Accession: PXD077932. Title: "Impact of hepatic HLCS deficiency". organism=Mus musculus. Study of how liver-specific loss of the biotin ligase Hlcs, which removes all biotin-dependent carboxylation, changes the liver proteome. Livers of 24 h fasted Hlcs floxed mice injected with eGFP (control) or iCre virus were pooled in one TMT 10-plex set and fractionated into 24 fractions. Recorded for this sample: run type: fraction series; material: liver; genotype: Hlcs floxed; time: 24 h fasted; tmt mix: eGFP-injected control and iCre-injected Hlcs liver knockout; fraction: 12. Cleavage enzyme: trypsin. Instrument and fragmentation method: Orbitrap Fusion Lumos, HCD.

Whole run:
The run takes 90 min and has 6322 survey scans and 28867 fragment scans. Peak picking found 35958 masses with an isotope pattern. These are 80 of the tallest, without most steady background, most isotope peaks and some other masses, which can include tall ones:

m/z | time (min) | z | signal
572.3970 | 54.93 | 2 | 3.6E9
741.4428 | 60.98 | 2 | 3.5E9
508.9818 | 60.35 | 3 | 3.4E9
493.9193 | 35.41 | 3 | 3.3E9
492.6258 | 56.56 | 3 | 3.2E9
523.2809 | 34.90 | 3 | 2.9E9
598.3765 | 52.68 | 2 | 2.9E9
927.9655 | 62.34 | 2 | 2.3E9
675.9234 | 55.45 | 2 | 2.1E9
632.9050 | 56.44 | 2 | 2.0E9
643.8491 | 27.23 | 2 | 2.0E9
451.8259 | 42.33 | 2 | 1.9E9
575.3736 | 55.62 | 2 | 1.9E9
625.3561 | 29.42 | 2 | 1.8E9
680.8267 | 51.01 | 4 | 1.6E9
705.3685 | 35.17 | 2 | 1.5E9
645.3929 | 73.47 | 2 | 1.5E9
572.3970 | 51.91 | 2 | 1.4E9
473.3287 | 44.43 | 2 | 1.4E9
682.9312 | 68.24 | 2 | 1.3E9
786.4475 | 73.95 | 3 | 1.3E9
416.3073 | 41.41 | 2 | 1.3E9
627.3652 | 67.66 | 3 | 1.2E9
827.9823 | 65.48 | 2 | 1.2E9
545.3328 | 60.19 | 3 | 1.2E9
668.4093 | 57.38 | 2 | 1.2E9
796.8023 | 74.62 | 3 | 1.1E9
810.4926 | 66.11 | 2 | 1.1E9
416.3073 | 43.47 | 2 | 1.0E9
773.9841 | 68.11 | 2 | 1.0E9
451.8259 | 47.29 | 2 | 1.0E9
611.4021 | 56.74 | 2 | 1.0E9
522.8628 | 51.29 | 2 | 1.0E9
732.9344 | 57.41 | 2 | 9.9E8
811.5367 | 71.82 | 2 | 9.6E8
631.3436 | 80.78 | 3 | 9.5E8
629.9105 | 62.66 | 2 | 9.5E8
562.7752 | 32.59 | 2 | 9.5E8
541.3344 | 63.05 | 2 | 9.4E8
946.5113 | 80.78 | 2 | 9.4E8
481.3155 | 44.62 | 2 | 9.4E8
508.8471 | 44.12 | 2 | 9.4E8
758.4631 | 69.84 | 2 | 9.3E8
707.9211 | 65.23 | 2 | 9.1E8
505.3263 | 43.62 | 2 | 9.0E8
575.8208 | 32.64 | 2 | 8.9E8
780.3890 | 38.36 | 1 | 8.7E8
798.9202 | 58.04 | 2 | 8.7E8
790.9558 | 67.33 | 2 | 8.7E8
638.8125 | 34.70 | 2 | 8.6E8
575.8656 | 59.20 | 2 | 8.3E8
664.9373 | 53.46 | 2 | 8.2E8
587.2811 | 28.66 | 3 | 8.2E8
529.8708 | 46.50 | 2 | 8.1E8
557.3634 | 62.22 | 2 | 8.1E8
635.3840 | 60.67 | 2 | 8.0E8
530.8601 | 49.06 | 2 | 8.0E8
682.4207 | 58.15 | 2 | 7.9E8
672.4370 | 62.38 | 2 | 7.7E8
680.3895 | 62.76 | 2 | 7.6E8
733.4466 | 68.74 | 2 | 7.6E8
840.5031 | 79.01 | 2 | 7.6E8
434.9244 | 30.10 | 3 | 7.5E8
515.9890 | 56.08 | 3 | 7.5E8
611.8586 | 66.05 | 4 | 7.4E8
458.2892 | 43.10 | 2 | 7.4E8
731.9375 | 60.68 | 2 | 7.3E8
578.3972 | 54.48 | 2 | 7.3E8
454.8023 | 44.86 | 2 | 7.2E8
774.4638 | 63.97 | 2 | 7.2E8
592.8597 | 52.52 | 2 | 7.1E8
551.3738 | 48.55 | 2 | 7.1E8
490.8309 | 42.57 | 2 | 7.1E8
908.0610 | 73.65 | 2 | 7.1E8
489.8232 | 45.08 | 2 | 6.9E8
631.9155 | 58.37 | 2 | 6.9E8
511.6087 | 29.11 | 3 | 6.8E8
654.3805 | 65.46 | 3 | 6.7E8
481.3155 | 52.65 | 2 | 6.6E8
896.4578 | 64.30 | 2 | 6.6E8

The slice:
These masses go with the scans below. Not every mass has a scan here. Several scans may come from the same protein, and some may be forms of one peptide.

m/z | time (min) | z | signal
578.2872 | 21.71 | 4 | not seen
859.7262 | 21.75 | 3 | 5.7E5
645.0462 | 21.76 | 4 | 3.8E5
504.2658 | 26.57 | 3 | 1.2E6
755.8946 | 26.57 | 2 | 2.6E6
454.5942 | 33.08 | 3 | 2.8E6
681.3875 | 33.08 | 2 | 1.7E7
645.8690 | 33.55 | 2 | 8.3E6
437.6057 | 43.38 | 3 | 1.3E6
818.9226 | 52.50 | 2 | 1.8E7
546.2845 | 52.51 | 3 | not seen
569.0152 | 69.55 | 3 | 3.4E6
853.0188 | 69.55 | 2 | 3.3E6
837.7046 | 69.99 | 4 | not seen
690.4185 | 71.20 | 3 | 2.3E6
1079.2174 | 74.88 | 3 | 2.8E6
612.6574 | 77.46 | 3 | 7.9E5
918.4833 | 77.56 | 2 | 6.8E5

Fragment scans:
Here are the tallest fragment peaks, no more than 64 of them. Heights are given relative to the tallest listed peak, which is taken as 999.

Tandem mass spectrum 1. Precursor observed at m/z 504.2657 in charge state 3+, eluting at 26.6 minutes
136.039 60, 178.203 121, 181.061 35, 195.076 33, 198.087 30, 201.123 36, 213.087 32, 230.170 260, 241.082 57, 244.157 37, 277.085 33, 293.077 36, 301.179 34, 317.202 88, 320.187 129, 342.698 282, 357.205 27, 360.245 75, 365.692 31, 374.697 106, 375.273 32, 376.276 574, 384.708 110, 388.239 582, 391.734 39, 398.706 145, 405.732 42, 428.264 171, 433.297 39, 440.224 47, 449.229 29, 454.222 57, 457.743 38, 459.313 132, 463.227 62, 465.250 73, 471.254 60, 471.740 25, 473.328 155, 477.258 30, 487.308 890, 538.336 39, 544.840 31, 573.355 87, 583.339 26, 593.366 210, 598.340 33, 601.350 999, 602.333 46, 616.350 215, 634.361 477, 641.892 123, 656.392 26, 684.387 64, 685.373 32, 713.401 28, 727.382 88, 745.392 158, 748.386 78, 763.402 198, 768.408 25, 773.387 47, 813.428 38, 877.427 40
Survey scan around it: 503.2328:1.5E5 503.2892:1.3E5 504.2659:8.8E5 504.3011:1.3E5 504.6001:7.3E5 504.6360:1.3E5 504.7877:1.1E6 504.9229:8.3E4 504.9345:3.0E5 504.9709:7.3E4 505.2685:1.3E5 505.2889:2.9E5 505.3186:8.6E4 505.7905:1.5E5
Peptide call: (+229.16)-SAVNM(+15.99)EEEK(+229.16)
Match confidence: near certain
Peak assignments:
| m/z | ion |
|---|---|
| 230.170 | cleaved tag |
| 244.157 | y(2)-H2O++ |
| 277.085 | int(M(+15.99)E) |
| 317.202 | b(1)+ |
| 360.245 | a(2)+ |
| 376.276 | y(1)+ |
| 388.239 | b(2)+ |
| 459.313 | a(3)+ |
| 487.308 | b(3)+ |
| 573.355 | a(4)+ |
| 583.339 | b(4)-H2O+ |
| 601.350 | b(4)+ |
| 616.350 | y(3)-H2O+ |
| 634.361 | y(3)+ |
| 684.387 | b(5)-CH4SO+ |
| 745.392 | y(4)-H2O+ |
| 748.386 | b(5)+ |
| 763.402 | y(4)+ |
| 813.428 | b(6)-CH4SO+ |
| 877.427 | b(6)+ |

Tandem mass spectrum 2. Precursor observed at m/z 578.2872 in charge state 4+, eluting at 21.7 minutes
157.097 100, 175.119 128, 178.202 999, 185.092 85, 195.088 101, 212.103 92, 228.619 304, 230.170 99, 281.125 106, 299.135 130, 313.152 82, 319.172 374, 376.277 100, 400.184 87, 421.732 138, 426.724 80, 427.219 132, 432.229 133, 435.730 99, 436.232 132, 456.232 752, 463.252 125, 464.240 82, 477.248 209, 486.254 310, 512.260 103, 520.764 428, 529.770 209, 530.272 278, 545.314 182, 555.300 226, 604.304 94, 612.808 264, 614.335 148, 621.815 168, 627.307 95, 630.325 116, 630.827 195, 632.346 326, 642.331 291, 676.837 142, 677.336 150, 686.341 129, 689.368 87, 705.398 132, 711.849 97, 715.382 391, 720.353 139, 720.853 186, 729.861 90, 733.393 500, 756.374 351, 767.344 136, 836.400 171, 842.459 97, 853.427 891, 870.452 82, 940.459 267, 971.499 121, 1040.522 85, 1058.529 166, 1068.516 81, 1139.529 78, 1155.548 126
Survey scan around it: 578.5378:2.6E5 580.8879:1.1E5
Peptide call: (+229.16)-DSLSTHTSPSQSPNSVHGSR
Match confidence: near certain
Peak assignments:
| m/z | ion |
|---|---|
| 157.097 | int(SP-CO) |
| 175.119 | y(1)+ |
| 185.092 | int(SP) |
| 195.088 | int(HG) |
| 212.103 | int(PN) |
| 228.619 | y(4)++ |
| 230.170 | cleaved tag |
| 281.125 | int(SPN-H2O) |
| 299.135 | int(SPN) |
| 313.152 | int(PSQ) |
| 319.172 | y(3)+ |
| 400.184 | int(SPSQ) |
| 426.724 | b(6)-H2O++ |
| 427.219 | y(8)++ |
| 432.229 | b(2)+ |
| 435.730 | b(6)++ |
| 456.232 | y(4)+ |
| 477.248 | b(7)-H2O++ |
| 486.254 | b(7)++ |
| 520.764 | b(8)-H2O++ |
| 529.770 | b(8)++ |
| 545.314 | b(3)+ |
| 555.300 | y(5)+ |
| 612.808 | b(10)-H2O++ |
| 614.335 | b(4)-H2O+ |
| 621.815 | b(10)++ |
| 632.346 | b(4)+ |
| 642.331 | y(6)+ |
| 676.837 | b(11)-H2O++ |
| 677.336 | b(11)-H2O++ iso1 |
| 705.398 | a(5)+ |
| 715.382 | b(5)-H2O+ |
| 720.353 | b(12)-H2O++ |
| 720.853 | b(12)-H2O++ iso1 |
| 733.393 | b(5)+ |
| 756.374 | y(7)+ |
| 836.400 | y(8)-NH3+ |
| 842.459 | a(6)+ |
| 853.427 | y(8)+ |
| 870.452 | b(6)+ |
| 940.459 | y(9)+ |
| 971.499 | b(7)+ |
| 1040.522 | b(8)-H2O+ |
| 1058.529 | b(8)+ |
| 1068.516 | y(10)+ |
| 1155.548 | y(11)+ |

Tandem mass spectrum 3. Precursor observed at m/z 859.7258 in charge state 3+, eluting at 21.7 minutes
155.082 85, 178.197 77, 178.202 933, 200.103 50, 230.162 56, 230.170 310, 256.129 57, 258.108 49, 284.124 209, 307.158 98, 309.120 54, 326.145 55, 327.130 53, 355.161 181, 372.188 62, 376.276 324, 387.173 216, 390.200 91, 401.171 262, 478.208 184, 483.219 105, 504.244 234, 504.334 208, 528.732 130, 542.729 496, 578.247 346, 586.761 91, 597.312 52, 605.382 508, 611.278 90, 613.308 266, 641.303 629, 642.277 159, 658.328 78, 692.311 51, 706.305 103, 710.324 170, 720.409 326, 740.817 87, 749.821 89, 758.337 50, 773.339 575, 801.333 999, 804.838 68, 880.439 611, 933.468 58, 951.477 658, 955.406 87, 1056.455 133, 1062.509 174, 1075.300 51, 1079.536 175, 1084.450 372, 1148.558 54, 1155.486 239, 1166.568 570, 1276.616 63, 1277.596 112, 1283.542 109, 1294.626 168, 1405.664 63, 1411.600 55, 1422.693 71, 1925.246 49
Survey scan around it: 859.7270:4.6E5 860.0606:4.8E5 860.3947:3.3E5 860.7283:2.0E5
Peptide call: (+229.16)-C(+57.02)GGHC(+57.02)PGEAQQSQAC(+57.02)DTQK(+229.16)
Match confidence: near certain
Peak assignments:
| m/z | ion |
|---|---|
| 155.082 | int(PG) |
| 200.103 | int(AQ) |
| 230.170 | cleaved tag |
| 258.108 | int(GEA) |
| 284.124 | int(PGE) |
| 355.161 | int(PGEA) |
| 376.276 | y(1)+ |
| 390.200 | b(1)+ |
| 401.171 | b(5)++ |
| 478.208 | b(7)++ |
| 483.219 | int(PGEAQ) |
| 504.244 | b(3)+ |
| 504.334 | y(2)+ |
| 542.729 | b(8)++ |
| 578.247 | b(9)++ |
| 605.382 | y(3)+ |
| 611.278 | int(PGEAQQ) |
| 613.308 | a(4)+ |
| 641.303 | b(4)+ |
| 642.277 | b(10)++ |
| 706.305 | b(11)++ |
| 720.409 | y(4)+ |
| 740.817 | b(12)-H2O++ |
| 749.821 | b(12)++ |
| 773.339 | a(5)+ |
| 801.333 | b(5)+ |
| 804.838 | b(13)-H2O++ |
| 880.439 | y(5)+ |
| 933.468 | y(6)-H2O+ |
| 951.477 | y(6)+ |
| 955.406 | b(7)+ |
| 1056.455 | a(8)+ |
| 1062.509 | y(7)-NH3+ |
| 1079.536 | y(7)+ |
| 1084.450 | b(8)+ |
| 1148.558 | y(8)-H2O+ |
| 1155.486 | b(9)+ |
| 1166.568 | y(8)+ |
| 1276.616 | y(9)-H2O+ |
| 1277.596 | y(9)-NH3+ |
| 1283.542 | b(10)+ |
| 1294.626 | y(9)+ |
| 1405.664 | y(10)-NH3+ |
| 1411.600 | b(11)+ |
| 1422.693 | y(10)+ |

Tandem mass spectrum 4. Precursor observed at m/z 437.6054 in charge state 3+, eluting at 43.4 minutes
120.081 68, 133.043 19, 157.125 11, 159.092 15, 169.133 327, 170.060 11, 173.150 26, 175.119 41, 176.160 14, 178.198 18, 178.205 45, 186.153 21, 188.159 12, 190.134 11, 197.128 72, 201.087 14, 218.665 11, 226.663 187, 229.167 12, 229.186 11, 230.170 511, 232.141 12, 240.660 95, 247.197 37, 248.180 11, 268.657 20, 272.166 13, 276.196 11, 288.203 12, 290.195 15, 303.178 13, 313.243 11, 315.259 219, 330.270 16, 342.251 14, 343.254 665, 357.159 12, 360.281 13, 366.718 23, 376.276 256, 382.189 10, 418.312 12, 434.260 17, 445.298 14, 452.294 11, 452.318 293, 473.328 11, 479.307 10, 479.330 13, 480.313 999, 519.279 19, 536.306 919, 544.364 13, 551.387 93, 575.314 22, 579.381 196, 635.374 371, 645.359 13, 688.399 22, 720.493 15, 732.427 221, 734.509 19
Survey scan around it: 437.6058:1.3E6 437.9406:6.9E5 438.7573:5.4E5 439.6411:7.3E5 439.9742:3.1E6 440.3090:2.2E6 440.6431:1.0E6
Peptide call: (+229.16)-LHVPVC(+57.02)K(+229.16)
Match confidence: near certain
Peak assignments:
| m/z | ion |
|---|---|
| 133.043 | imm. C(cam) |
| 169.133 | int(VP-CO) |
| 197.128 | int(VP) |
| 230.170 | cleaved tag |
| 240.660 | b(2)++ |
| 268.657 | y(2)++ |
| 290.195 | b(3)++ |
| 315.259 | a(1)+ |
| 343.254 | b(1)+ |
| 357.159 | int(PVC(+57.02)) |
| 366.718 | y(4)++ |
| 376.276 | y(1)+ |
| 452.318 | a(2)+ |
| 480.313 | b(2)+ |
| 519.279 | y(2)-NH3+ |
| 536.306 | y(2)+ |
| 551.387 | a(3)+ |
| 579.381 | b(3)+ |
| 635.374 | y(3)+ |
| 732.427 | y(4)+ |

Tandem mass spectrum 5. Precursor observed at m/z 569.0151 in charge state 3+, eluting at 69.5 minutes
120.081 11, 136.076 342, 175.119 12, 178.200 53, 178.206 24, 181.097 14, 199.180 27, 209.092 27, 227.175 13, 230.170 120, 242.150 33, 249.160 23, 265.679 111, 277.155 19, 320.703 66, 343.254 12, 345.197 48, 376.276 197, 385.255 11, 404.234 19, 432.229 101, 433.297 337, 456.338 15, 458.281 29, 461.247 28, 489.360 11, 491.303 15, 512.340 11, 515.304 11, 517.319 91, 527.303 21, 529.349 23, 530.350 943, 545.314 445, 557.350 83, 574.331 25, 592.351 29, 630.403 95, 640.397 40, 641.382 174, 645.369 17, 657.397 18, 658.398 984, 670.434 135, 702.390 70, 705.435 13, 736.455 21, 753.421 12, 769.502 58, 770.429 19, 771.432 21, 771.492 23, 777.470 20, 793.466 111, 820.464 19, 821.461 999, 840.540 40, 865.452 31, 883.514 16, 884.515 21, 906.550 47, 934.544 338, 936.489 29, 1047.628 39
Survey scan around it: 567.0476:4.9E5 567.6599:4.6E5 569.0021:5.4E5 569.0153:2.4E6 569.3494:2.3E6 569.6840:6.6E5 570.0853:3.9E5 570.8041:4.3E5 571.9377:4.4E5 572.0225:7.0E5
Peptide call: (+229.16)-DSLIYLLQPGK(+229.16)
Match confidence: near certain
Peak assignments:
| m/z | ion |
|---|---|
| 136.076 | imm. Y |
| 199.180 | int(LI-CO) |
| 227.175 | int(LI) |
| 230.170 | cleaved tag |
| 242.150 | int(LQ) |
| 249.160 | int(IY-CO) |
| 265.679 | y(3)++ |
| 277.155 | int(IY) |
| 345.197 | b(1)+ |
| 376.276 | y(1)+ |
| 404.234 | a(2)+ |
| 432.229 | b(2)+ |
| 433.297 | y(2)+ |
| 512.340 | y(3)-H2O+ |
| 517.319 | a(3)+ |
| 527.303 | b(3)-H2O+ |
| 530.350 | y(3)+ |
| 545.314 | b(3)+ |
| 630.403 | a(4)+ |
| 640.397 | y(4)-H2O+ |
| 641.382 | y(4)-NH3+ |
| 658.398 | b(4)+ |
| 771.492 | y(5)+ |
| 793.466 | a(5)+ |
| 821.461 | b(5)+ |
| 906.550 | a(6)+ |
| 934.544 | b(6)+ |
| 1047.628 | b(7)+ |
Apparently also in the isolation window: (+229.16)-DIVLVAYGALGTQR (3+), giving y(1)+ 175.119, b(2)+ 458.281, y(4)+ 461.247, b(3)+ 557.350, y(5)+ 574.331, y(6)+ 645.369, b(4)+ 670.434, y(7)+ 702.390, b(5)+ 769.502, b(6)+ 840.540, y(8)+ 865.452, y(9)+ 936.489

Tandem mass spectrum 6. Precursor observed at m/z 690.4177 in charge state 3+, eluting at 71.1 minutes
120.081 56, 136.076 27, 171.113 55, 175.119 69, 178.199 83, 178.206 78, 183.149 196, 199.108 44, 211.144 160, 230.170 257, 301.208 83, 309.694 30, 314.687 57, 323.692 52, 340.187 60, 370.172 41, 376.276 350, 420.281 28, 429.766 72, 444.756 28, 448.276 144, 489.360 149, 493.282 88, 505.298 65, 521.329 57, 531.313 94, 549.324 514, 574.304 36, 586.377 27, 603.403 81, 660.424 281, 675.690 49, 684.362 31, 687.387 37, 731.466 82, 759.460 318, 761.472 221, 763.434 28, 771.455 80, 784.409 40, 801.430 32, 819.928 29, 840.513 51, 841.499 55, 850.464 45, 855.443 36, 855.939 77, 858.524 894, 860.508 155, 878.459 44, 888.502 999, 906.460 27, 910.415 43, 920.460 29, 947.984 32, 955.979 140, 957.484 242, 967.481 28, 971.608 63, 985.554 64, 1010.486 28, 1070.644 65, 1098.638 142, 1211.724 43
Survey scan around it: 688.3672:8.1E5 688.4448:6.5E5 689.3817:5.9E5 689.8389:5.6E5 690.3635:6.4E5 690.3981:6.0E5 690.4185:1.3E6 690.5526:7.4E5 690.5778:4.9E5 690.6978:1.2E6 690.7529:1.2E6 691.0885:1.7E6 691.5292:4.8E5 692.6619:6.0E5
Peptide call: (+229.16)-AFTPLEPLLPTGNLK(+229.16)
Match confidence: near certain
Peak assignments:
| m/z | ion |
|---|---|
| 120.081 | imm. F |
| 171.113 | int(TP-CO) |
| 183.149 | int(PL-CO) |
| 199.108 | int(TP) |
| 211.144 | int(PL) |
| 230.170 | cleaved tag |
| 301.208 | b(1)+ |
| 340.187 | int(PLE) |
| 370.172 | int(PTGN) |
| 376.276 | y(1)+ |
| 420.281 | a(2)+ |
| 429.766 | y(6)++ |
| 448.276 | b(2)+ |
| 489.360 | y(2)+ |
| 521.329 | a(3)+ |
| 531.313 | b(3)-H2O+ |
| 549.324 | b(3)+ |
| 586.377 | y(3)-NH3+ |
| 603.403 | y(3)+ |
| 660.424 | y(4)+ |
| 731.466 | a(5)+ |
| 759.460 | b(5)+ |
| 761.472 | y(5)+ |
| 840.513 | y(6)-H2O+ |
| 841.499 | y(6)-NH3+ |
| 858.524 | y(6)+ |
| 860.508 | a(6)+ |
| 888.502 | b(6)+ |
| 971.608 | y(7)+ |
| 985.554 | b(7)+ |
| 1070.644 | a(8)+ |
| 1098.638 | b(8)+ |
| 1211.724 | b(9)+ |

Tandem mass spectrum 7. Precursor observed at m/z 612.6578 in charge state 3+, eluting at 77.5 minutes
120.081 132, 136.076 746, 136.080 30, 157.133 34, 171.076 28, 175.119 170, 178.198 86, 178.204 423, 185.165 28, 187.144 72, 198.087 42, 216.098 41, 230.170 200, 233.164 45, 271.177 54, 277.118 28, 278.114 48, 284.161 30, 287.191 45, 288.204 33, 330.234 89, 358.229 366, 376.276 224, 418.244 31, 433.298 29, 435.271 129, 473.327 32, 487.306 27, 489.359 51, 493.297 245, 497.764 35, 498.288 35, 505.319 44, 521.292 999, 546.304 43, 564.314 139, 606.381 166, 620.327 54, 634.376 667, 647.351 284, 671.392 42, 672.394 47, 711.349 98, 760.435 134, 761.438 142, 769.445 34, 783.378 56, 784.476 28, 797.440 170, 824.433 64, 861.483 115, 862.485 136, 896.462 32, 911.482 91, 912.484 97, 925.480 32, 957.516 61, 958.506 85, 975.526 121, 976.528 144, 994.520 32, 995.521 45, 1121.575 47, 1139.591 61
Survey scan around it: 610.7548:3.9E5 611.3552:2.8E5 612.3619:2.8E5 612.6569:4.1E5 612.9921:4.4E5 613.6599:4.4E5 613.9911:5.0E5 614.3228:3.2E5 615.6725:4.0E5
Peptide call: (+229.16)-GAYIYNTLM(+15.99)EFIR
Match confidence: near certain
Peak assignments:
| m/z | ion |
|---|---|
| 120.081 | imm. F |
| 136.076 | imm. Y |
| 175.119 | y(1)+ |
| 198.087 | int(NT-H2O) |
| 216.098 | int(NT) |
| 230.170 | cleaved tag |
| 271.177 | y(2)-NH3+ |
| 277.118 | int(EF) |
| 278.114 | int(YN) |
| 287.191 | b(1)+ |
| 288.204 | y(2)+ |
| 330.234 | a(2)+ |
| 358.229 | b(2)+ |
| 418.244 | y(3)-NH3+ |
| 435.271 | y(3)+ |
| 493.297 | a(3)+ |
| 521.292 | b(3)+ |
| 546.304 | y(4)-H2O+ |
| 564.314 | y(4)+ |
| 606.381 | a(4)+ |
| 634.376 | b(4)+ |
| 647.351 | y(5)-CH4SO+ |
| 711.349 | y(5)+ |
| 760.435 | y(6)-CH4SO+ |
| 769.445 | a(5)+ |
| 797.440 | b(5)+ |
| 824.433 | y(6)+ |
| 861.483 | y(7)-CH4SO+ |
| 911.482 | b(6)+ |
| 912.484 | b(6)+ iso1 |
| 925.480 | y(7)+ |
| 975.526 | y(8)-CH4SO+ |
| 976.528 | y(8)-CH4SO+ iso1 |
| 994.520 | b(7)-H2O+ |

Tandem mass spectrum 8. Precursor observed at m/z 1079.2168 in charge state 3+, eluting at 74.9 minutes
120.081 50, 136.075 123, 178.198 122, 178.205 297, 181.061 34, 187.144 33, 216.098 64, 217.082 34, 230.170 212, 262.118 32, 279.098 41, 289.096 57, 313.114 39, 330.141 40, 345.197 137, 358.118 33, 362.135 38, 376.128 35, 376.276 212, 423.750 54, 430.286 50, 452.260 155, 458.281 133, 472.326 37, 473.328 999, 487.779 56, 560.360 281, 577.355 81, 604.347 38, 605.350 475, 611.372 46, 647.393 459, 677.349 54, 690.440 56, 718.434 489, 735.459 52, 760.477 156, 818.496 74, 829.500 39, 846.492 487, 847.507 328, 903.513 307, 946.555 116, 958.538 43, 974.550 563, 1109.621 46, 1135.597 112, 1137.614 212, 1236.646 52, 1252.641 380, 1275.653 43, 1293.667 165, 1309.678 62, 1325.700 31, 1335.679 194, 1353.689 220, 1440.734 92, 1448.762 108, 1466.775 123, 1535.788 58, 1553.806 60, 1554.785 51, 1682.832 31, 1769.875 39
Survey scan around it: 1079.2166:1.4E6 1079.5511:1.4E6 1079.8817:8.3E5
Peptide call: (+229.16)-DLFLQGAYDTISQNFGTC(+57.02)QSLSSPK(+229.16)
Match confidence: near certain
Peak assignments:
| m/z | ion |
|---|---|
| 120.081 | imm. F |
| 136.075 | imm. Y |
| 216.098 | int(SQ) |
| 217.082 | int(DT) |
| 230.170 | cleaved tag |
| 262.118 | int(NF) |
| 279.098 | int(YD) |
| 289.096 | int(C(+57.02)Q) |
| 330.141 | int(SQN) |
| 345.197 | b(1)+ |
| 358.118 | int(C(+57.02)QS-H2O) |
| 376.128 | int(C(+57.02)QS) |
| 376.276 | y(1)+ |
| 430.286 | a(2)+ |
| 458.281 | b(2)+ |
| 473.328 | y(2)+ |
| 560.360 | y(3)+ |
| 577.355 | a(3)+ |
| 605.350 | b(3)+ |
| 647.393 | y(4)+ |
| 690.440 | a(4)+ |
| 718.434 | b(4)+ |
| 760.477 | y(5)+ |
| 818.496 | a(5)+ |
| 829.500 | y(6)-H2O+ |
| 846.492 | b(5)+ |
| 847.507 | y(6)+ |
| 903.513 | b(6)+ |
| 946.555 | a(7)+ |
| 958.538 | y(7)-NH3+ |
| 974.550 | b(7)+ |
| 1109.621 | a(8)+ |
| 1135.597 | y(8)+ |
| 1137.614 | b(8)+ |
| 1236.646 | y(9)+ |
| 1252.641 | b(9)+ |
| 1275.653 | y(10)-H2O+ |
| 1293.667 | y(10)+ |
| 1325.700 | a(10)+ |
| 1335.679 | b(10)-H2O+ |
| 1353.689 | b(10)+ |
| 1440.734 | y(11)+ |
| 1448.762 | b(11)-H2O+ |
| 1466.775 | b(11)+ |
| 1535.788 | b(12)-H2O+ |
| 1553.806 | b(12)+ |
| 1554.785 | y(12)+ |
| 1682.832 | y(13)+ |
| 1769.875 | y(14)+ |

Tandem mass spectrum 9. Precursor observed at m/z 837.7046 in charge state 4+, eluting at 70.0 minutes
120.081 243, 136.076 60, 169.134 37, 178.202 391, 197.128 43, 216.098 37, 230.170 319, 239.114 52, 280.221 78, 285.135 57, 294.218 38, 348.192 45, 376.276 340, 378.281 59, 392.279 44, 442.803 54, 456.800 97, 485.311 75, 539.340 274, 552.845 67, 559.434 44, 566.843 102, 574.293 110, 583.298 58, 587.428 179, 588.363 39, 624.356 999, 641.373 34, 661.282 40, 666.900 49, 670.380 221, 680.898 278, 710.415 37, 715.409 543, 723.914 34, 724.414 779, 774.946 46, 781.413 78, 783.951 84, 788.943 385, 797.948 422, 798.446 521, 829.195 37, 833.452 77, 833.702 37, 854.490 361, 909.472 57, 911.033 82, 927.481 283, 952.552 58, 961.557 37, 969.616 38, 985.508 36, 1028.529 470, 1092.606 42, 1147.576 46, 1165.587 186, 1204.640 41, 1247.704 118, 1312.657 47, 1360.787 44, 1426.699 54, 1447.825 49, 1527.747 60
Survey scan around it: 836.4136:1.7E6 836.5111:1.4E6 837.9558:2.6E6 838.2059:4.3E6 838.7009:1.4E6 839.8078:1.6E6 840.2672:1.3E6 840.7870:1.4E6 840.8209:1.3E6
Peptide call: (+229.16)-K(+229.16)PVEGYDISFLITNFHTEQMYK(+229.16)
Match confidence: near certain
Peak assignments:
| m/z | ion |
|---|---|
| 120.081 | imm. F |
| 136.076 | imm. Y |
| 169.134 | int(PV-CO) |
| 197.128 | int(PV) |
| 216.098 | int(TN) |
| 230.170 | cleaved tag |
| 239.114 | int(HT) |
| 285.135 | int(FH) |
| 294.218 | b(1)++ |
| 348.192 | int(ISF) |
| 376.276 | y(1)+ |
| 392.279 | b(3)++ |
| 456.800 | b(4)++ |
| 485.311 | b(5)++ |
| 539.340 | y(2)+ |
| 559.434 | a(1)+ |
| 566.843 | b(6)++ |
| 574.293 | y(7)-H2O++ |
| 583.298 | y(7)++ |
| 587.428 | b(1)+ |
| 624.356 | b(7)++ |
| 661.282 | int(PVEGYD) |
| 670.380 | y(3)+ |
| 680.898 | b(8)++ |
| 715.409 | b(9)-H2O++ |
| 724.414 | b(9)++ |
| 781.413 | y(4)-NH3+ |
| 788.943 | b(10)-H2O++ |
| 797.948 | b(10)++ |
| 798.446 | y(4)+ |
| 833.452 | parent-NH3++++ |
| 833.702 | parent-NH3++++ iso1 |
| 854.490 | b(11)++ |
| 909.472 | y(5)-H2O+ |
| 911.033 | b(12)++ |
| 927.481 | y(5)+ |
| 952.552 | b(13)-H2O++ |
| 961.557 | b(13)++ |
| 969.616 | b(5)+ |
| 985.508 | y(14)-H2O++ |
| 1028.529 | y(6)+ |
| 1147.576 | y(7)-H2O+ |
| 1165.587 | y(7)+ |
| 1247.704 | b(7)+ |
| 1312.657 | y(8)+ |
| 1360.787 | b(8)+ |
| 1426.699 | y(9)+ |
| 1447.825 | b(9)+ |
| 1527.747 | y(10)+ |

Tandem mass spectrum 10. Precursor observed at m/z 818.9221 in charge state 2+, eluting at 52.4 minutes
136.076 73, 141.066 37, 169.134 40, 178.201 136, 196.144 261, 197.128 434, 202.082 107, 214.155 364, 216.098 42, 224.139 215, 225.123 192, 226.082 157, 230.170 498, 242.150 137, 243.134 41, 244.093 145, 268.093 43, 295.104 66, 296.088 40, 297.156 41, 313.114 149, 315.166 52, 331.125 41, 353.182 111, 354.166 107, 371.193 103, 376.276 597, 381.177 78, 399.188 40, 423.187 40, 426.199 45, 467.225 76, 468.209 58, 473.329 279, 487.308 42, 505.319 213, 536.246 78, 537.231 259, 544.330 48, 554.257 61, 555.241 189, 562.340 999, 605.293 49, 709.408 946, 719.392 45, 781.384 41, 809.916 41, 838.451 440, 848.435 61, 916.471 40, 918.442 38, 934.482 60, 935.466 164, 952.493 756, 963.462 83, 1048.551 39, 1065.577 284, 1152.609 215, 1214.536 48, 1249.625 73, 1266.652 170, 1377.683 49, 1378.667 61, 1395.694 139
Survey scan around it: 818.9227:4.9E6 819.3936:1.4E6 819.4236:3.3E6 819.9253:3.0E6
Peptide call: QLENSLNEFGEK(+229.16)
Match confidence: near certain
Peak assignments:
| m/z | ion |
|---|---|
| 202.082 | int(NS) |
| 214.155 | a(2)+ |
| 216.098 | int(EN-CO) |
| 224.139 | b(2)-H2O+ |
| 225.123 | b(2)-NH3+ |
| 226.082 | int(EN-H2O) |
| 230.170 | cleaved tag |
| 242.150 | b(2)+ |
| 243.134 | int(LE) |
| 244.093 | int(EN) |
| 297.156 | int(NSL-H2O) |
| 313.114 | int(ENS-H2O) |
| 315.166 | int(NSL) |
| 331.125 | int(ENS) |
| 353.182 | b(3)-H2O+ |
| 354.166 | b(3)-NH3+ |
| 371.193 | b(3)+ |
| 376.276 | y(1)+ |
| 467.225 | b(4)-H2O+ |
| 468.209 | b(4)-NH3+ |
| 487.308 | y(2)-H2O+ |
| 505.319 | y(2)+ |
| 544.330 | y(3)-H2O+ |
| 554.257 | b(5)-H2O+ |
| 555.241 | b(5)-NH3+ |
| 562.340 | y(3)+ |
| 709.408 | y(4)+ |
| 781.384 | b(7)-H2O+ |
| 809.916 | parent-H2O++ |
| 838.451 | y(5)+ |
| 934.482 | y(6)-H2O+ |
| 935.466 | y(6)-NH3+ |
| 952.493 | y(6)+ |
| 1048.551 | y(7)-NH3+ |
| 1065.577 | y(7)+ |
| 1152.609 | y(8)+ |
| 1249.625 | y(9)-NH3+ |
| 1266.652 | y(9)+ |
| 1377.683 | y(10)-H2O+ |
| 1378.667 | y(10)-NH3+ |
| 1395.694 | y(10)+ |

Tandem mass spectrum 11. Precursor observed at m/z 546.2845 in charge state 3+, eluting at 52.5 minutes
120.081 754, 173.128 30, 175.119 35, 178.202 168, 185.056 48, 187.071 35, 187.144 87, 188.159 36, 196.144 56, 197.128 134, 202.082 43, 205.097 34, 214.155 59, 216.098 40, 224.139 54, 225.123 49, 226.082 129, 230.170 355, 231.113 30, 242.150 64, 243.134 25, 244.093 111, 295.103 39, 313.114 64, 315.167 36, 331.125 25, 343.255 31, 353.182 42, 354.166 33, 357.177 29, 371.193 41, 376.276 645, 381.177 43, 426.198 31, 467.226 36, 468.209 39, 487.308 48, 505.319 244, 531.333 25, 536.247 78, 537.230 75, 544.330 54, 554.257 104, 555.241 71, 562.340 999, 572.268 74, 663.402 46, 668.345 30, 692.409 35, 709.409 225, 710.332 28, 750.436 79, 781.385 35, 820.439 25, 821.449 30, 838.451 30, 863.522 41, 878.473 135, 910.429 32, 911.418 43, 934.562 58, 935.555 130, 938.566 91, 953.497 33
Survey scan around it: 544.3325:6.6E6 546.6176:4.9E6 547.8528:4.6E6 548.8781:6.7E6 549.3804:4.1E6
Same neutral mass as scan 10, at another charge and at about the same time. Recurring here: scan 10's b(2)+, b(3)+, y(1)+, y(2)+, y(3)+, y(4)+ and y(5)+.
Peptide call: QLENSLNEFGEK(+229.16)
Match confidence: near certain
Peak assignments:
| m/z | ion |
|---|---|
| 120.081 | imm. F |
| 187.071 | int(GE) |
| 202.082 | int(NS) |
| 205.097 | int(FG) |
| 214.155 | a(2)+ |
| 216.098 | int(EN-CO) |
| 224.139 | b(2)-H2O+ |
| 225.123 | b(2)-NH3+ |
| 226.082 | int(EN-H2O) |
| 230.170 | cleaved tag |
| 242.150 | b(2)+ |
| 243.134 | int(LE) |
| 244.093 | int(EN) |
| 313.114 | int(ENS-H2O) |
| 315.167 | int(NSL) |
| 331.125 | int(ENS) |
| 353.182 | b(3)-H2O+ |
| 354.166 | b(3)-NH3+ |
| 357.177 | int(LEN) |
| 371.193 | b(3)+ |
| 376.276 | y(1)+ |
| 467.226 | b(4)-H2O+ |
| 468.209 | b(4)-NH3+ |
| 487.308 | y(2)-H2O+ |
| 505.319 | y(2)+ |
| 544.330 | y(3)-H2O+ |
| 554.257 | b(5)-H2O+ |
| 555.241 | b(5)-NH3+ |
| 562.340 | y(3)+ |
| 572.268 | b(5)+ |
| 709.409 | y(4)+ |
| 781.385 | b(7)-H2O+ |
| 820.439 | y(5)-H2O+ |
| 838.451 | y(5)+ |
| 910.429 | b(8)-H2O+ |
| 911.418 | b(8)-NH3+ |

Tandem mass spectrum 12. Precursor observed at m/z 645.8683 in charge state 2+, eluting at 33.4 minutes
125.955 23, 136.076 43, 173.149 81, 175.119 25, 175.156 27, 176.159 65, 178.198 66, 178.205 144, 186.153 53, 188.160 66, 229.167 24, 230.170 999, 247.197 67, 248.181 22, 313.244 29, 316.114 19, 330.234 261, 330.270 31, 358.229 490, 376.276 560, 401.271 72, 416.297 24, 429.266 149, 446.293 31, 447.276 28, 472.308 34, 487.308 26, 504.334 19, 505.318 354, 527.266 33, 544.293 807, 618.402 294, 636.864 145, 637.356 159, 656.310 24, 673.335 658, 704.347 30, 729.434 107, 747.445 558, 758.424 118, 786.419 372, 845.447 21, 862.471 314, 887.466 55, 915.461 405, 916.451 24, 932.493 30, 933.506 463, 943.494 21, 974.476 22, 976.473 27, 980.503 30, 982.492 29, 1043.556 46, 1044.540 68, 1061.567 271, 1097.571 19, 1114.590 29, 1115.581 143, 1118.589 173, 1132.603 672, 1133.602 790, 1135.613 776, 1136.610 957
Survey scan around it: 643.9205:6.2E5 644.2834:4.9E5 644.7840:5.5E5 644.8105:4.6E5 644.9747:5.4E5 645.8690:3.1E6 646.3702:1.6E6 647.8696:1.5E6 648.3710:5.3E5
Peptide call: (+229.16)-QADEIEK(+229.16)
Match confidence: near certain
Peak assignments:
| m/z | ion |
|---|---|
| 230.170 | cleaved tag |
| 316.114 | int(ADE) |
| 330.234 | a(1)+ |
| 358.229 | b(1)+ |
| 376.276 | y(1)+ |
| 401.271 | a(2)+ |
| 429.266 | b(2)+ |
| 487.308 | y(2)-H2O+ |
| 505.318 | y(2)+ |
| 527.266 | b(3)-NH3+ |
| 544.293 | b(3)+ |
| 618.402 | y(3)+ |
| 636.864 | parent-H2O++ |
| 637.356 | parent-NH3++ |
| 656.310 | b(4)-NH3+ |
| 673.335 | b(4)+ |
| 729.434 | y(4)-H2O+ |
| 747.445 | y(4)+ |
| 758.424 | a(5)+ |
| 786.419 | b(5)+ |
| 845.447 | y(5)-NH3+ |
| 862.471 | y(5)+ |
| 887.466 | a(6)+ |
| 915.461 | b(6)+ |
| 933.506 | y(6)+ |

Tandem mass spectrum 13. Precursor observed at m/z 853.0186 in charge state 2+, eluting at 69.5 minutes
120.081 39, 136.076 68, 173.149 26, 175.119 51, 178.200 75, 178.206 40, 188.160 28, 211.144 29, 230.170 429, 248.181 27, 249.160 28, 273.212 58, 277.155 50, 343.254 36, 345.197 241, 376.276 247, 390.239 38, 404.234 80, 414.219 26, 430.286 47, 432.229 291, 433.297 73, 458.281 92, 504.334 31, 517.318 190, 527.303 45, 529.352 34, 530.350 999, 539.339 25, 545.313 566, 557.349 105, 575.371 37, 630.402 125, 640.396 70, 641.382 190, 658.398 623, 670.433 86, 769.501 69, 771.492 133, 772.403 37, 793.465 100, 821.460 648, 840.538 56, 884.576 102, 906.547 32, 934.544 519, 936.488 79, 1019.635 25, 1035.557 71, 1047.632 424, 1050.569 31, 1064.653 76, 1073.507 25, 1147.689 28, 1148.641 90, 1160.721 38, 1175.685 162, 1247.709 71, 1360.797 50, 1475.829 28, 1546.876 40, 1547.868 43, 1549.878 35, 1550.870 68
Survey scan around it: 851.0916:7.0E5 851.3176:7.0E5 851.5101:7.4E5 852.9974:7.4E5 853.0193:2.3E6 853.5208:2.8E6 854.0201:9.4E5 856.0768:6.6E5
Same neutral mass as scan 5, at another charge and at about the same time. Shared peaks include scan 5's b(4)+, b(5)+, b(6)+, b(7)+, y(1)+, y(2)+, y(3)+ and y(5)+.
Peptide call: (+229.16)-DSLIYLLQPGK(+229.16)
Match confidence: near certain
Peak assignments:
| m/z | ion |
|---|---|
| 136.076 | imm. Y |
| 230.170 | cleaved tag |
| 249.160 | int(IY-CO) |
| 277.155 | int(IY) |
| 345.197 | b(1)+ |
| 376.276 | y(1)+ |
| 390.239 | int(LIY) |
| 404.234 | a(2)+ |
| 414.219 | b(2)-H2O+ |
| 432.229 | b(2)+ |
| 433.297 | y(2)+ |
| 517.318 | a(3)+ |
| 527.303 | b(3)-H2O+ |
| 530.350 | y(3)+ |
| 545.313 | b(3)+ |
| 630.402 | a(4)+ |
| 640.396 | y(4)-H2O+ |
| 641.382 | y(4)-NH3+ |
| 658.398 | b(4)+ |
| 771.492 | y(5)+ |
| 793.465 | a(5)+ |
| 821.460 | b(5)+ |
| 884.576 | y(6)+ |
| 906.547 | a(6)+ |
| 934.544 | b(6)+ |
| 1019.635 | a(7)+ |
| 1047.632 | b(7)+ |
| 1147.689 | a(8)+ |
| 1160.721 | y(8)+ |
| 1175.685 | b(8)+ |

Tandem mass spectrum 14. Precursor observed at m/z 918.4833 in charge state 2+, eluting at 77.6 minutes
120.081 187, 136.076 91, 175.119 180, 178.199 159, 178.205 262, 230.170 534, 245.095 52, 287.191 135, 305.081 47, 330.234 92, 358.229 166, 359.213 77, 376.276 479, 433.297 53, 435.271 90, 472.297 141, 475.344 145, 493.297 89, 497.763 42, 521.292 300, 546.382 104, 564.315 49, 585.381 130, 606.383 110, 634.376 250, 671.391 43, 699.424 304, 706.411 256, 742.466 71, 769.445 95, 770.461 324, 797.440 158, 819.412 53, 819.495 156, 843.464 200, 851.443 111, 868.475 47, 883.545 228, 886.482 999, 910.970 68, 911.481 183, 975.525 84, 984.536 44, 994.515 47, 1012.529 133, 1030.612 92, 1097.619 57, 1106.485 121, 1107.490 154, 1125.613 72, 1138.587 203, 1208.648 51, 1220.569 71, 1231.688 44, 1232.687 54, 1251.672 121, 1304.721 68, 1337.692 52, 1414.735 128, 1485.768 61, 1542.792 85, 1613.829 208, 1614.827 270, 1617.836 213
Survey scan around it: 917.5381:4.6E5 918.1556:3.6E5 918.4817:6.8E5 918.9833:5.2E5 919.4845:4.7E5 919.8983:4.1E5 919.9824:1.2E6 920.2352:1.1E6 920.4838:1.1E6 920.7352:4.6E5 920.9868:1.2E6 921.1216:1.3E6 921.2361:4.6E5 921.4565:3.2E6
Same neutral mass as scan 7, in a different charge state and at about the same time. Recurring here: scan 7's b(2)+, b(3)+, b(4)+, b(5)+, b(6)+, y(1)+, y(3)+ and y(4)+.
Peptide call: (+229.16)-GAYIYNTLM(+15.99)EFIR
Match confidence: near certain
Peak assignments:
| m/z | ion |
|---|---|
| 120.081 | imm. F |
| 136.076 | imm. Y |
| 175.119 | y(1)+ |
| 230.170 | cleaved tag |
| 287.191 | b(1)+ |
| 330.234 | a(2)+ |
| 358.229 | b(2)+ |
| 435.271 | y(3)+ |
| 493.297 | a(3)+ |
| 521.292 | b(3)+ |
| 564.315 | y(4)+ |
| 606.383 | a(4)+ |
| 634.376 | b(4)+ |
| 769.445 | a(5)+ |
| 797.440 | b(5)+ |
| 886.482 | parent-CH4SO++ |
| 911.481 | b(6)+ |
| 975.525 | y(8)-CH4SO+ |
| 984.536 | a(7)+ |
| 994.515 | b(7)-H2O+ |
| 1012.529 | b(7)+ |
| 1097.619 | a(8)+ |
| 1125.613 | b(8)+ |
| 1138.587 | y(9)-CH4SO+ |
| 1208.648 | b(9)-CH4SO+ |
| 1251.672 | y(10)-CH4SO+ |
| 1337.692 | b(10)-CH4SO+ |
| 1414.735 | y(11)-CH4SO+ |
| 1485.768 | y(12)-CH4SO+ |
Apparently also in the isolation window: (+229.16)-ELLNALFSNPM(+15.99)DDNLIC(+57.02)AVK(+229.16) (3+), giving y(1)+ 376.276, b(2)+ 472.297, y(2)+ 475.344, y(3)+ 546.382, b(3)+ 585.381, b(4)+ 699.424, y(4)+ 706.411, b(5)+ 770.461, y(5)+ 819.495, b(6)+ 883.545, b(7)+ 1030.612, b(9)+ 1231.688

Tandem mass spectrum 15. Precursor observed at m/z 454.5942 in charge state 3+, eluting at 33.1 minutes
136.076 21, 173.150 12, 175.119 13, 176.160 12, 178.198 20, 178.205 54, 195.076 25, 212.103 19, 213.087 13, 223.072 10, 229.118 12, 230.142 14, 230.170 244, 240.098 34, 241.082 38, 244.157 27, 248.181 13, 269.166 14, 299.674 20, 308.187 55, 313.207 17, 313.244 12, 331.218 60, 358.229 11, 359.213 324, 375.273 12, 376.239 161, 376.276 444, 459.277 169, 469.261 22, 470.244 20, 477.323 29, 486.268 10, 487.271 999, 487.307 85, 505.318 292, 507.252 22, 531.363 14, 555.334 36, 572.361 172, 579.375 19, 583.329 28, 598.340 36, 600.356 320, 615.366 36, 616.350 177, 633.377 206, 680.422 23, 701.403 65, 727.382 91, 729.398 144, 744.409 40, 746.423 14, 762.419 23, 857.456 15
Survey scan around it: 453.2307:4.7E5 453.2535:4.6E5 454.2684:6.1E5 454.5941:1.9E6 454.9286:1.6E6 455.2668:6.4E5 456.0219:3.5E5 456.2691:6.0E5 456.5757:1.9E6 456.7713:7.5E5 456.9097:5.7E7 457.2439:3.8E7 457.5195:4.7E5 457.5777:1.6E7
Peptide call: (+229.16)-EQLEQEK(+229.16)
Match confidence: near certain
Peak assignments:
| m/z | ion |
|---|---|
| 230.170 | cleaved tag |
| 244.157 | y(2)-H2O++ |
| 308.187 | y(3)-H2O++ |
| 331.218 | a(1)+ |
| 359.213 | b(1)+ |
| 376.276 | y(1)+ |
| 459.277 | a(2)+ |
| 469.261 | b(2)-H2O+ |
| 470.244 | b(2)-NH3+ |
| 487.271 | b(2)+ |
| 487.307 | y(2)-H2O+ |
| 505.318 | y(2)+ |
| 572.361 | a(3)+ |
| 583.329 | b(3)-NH3+ |
| 600.356 | b(3)+ |
| 615.366 | y(3)-H2O+ |
| 616.350 | y(3)-NH3+ |
| 633.377 | y(3)+ |
| 701.403 | a(4)+ |
| 729.398 | b(4)+ |
| 744.409 | y(4)-H2O+ |
| 762.419 | y(4)+ |
| 857.456 | b(5)+ |

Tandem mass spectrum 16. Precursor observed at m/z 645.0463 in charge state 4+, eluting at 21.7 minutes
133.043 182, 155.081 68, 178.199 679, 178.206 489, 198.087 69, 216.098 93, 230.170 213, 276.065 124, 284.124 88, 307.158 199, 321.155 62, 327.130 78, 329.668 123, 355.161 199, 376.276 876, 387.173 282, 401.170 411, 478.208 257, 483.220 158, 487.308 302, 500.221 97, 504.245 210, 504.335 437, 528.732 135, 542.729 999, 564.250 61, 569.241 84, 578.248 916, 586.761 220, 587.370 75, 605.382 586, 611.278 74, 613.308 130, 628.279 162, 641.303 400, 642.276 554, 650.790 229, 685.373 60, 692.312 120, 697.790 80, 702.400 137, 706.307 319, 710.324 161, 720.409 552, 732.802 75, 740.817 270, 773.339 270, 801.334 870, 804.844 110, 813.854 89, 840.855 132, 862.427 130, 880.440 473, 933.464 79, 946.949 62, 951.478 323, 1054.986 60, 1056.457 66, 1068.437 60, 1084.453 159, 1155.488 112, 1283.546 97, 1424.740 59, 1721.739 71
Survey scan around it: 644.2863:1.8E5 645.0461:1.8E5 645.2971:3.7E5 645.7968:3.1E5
Same neutral mass as scan 3, in a different charge state and at about the same time. Shared peaks include scan 3's b(10)++, b(11)++, y(1)+, y(2)+, y(3)+, y(4)+, y(5)+ and y(6)+.
Peptide call: (+229.16)-C(+57.02)GGHC(+57.02)PGEAQQSQAC(+57.02)DTQK(+229.16)
Match confidence: near certain
Peak assignments:
| m/z | ion |
|---|---|
| 133.043 | imm. C(cam) |
| 155.081 | int(PG) |
| 198.087 | int(QS-H2O) |
| 216.098 | int(QS) |
| 230.170 | cleaved tag |
| 276.065 | int(C(+57.02)D) |
| 284.124 | int(PGE) |
| 321.155 | b(4)++ |
| 355.161 | int(PGEA) |
| 376.276 | y(1)+ |
| 401.170 | b(5)++ |
| 478.208 | b(7)++ |
| 483.220 | int(PGEAQ) |
| 487.308 | y(2)-NH3+ |
| 504.245 | b(3)+ |
| 504.335 | y(2)+ |
| 542.729 | b(8)++ |
| 569.241 | b(9)-H2O++ |
| 578.248 | b(9)++ |
| 587.370 | y(3)-H2O+ |
| 605.382 | y(3)+ |
| 611.278 | int(PGEAQQ) |
| 613.308 | a(4)+ |
| 641.303 | b(4)+ |
| 642.276 | b(10)++ |
| 697.790 | b(11)-NH3++ |
| 702.400 | y(4)-H2O+ |
| 706.307 | b(11)++ |
| 720.409 | y(4)+ |
| 740.817 | b(12)-H2O++ |
| 773.339 | a(5)+ |
| 801.334 | b(5)+ |
| 804.844 | b(13)-H2O++ |
| 813.854 | b(13)++ |
| 840.855 | b(14)-NH3++ |
| 862.427 | y(5)-H2O+ |
| 880.440 | y(5)+ |
| 933.464 | y(6)-H2O+ |
| 951.478 | y(6)+ |
| 1056.457 | a(8)+ |
| 1084.453 | b(8)+ |
| 1155.488 | b(9)+ |
| 1283.546 | b(10)+ |

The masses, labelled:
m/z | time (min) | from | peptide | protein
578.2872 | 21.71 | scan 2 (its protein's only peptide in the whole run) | (+229.16)-DSLSTHTSPSQSPNSVHGSR | Rbsn (rests on one peptide)
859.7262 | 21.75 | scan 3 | (+229.16)-C(+57.02)GGHC(+57.02)PGEAQQSQAC(+57.02)DTQK(+229.16) | Cfp
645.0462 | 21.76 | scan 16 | (+229.16)-C(+57.02)GGHC(+57.02)PGEAQQSQAC(+57.02)DTQK(+229.16) | Cfp
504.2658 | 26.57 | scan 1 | (+229.16)-SAVNM(+15.99)EEEK(+229.16) | Man2a1
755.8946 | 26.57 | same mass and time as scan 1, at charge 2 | (+229.16)-SAVNM(+15.99)EEEK(+229.16) | Man2a1
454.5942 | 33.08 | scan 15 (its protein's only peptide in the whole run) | (+229.16)-EQLEQEK(+229.16) | Eif4g2 (rests on one peptide)
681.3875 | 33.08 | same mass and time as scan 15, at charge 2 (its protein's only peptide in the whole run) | (+229.16)-EQLEQEK(+229.16) | Eif4g2 (rests on one peptide)
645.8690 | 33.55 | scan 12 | (+229.16)-QADEIEK(+229.16) | Arpc4
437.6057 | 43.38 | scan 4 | (+229.16)-LHVPVC(+57.02)K(+229.16) | Cfp
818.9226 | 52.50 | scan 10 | QLENSLNEFGEK(+229.16) | Tars1
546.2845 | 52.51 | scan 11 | QLENSLNEFGEK(+229.16) | Tars1
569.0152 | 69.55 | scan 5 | (+229.16)-DSLIYLLQPGK(+229.16) | Tpk1
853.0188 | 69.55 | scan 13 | (+229.16)-DSLIYLLQPGK(+229.16) | Tpk1
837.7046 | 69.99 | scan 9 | (+229.16)-K(+229.16)PVEGYDISFLITNFHTEQMYK(+229.16) | Arpc4
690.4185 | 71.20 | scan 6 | (+229.16)-AFTPLEPLLPTGNLK(+229.16) | Tpk1
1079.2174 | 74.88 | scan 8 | (+229.16)-DLFLQGAYDTISQNFGTC(+57.02)QSLSSPK(+229.16) | Dpp7
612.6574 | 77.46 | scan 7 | (+229.16)-GAYIYNTLM(+15.99)EFIR | Tars1
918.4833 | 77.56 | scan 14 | (+229.16)-GAYIYNTLM(+15.99)EFIR | Tars1

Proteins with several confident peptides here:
- Scans 3, 4 and 16: 2 peptides of Properdin (Cfp, P11680). These scans cover residues 166-184 and 451-457 of its 464 residues.
- Scans 5, 6 and 13: 2 peptides of Thiamine pyrophosphokinase 1 (Tpk1, Q9R0M5). These scans cover residues 4-18 and 159-169 of its 243 residues.
- Scans 7, 10, 11 and 14: 2 peptides of Threonine--tRNA ligase 1, cytoplasmic (Tars1, Q9D0R2). These scans cover residues 348-360 and 517-528 of its 722 residues.
- Scans 9 and 12: 2 peptides of Actin-related protein 2/3 complex subunit 4 (Arpc4, P59999). These scans cover residues 78-84 and 107-128 of its 168 residues.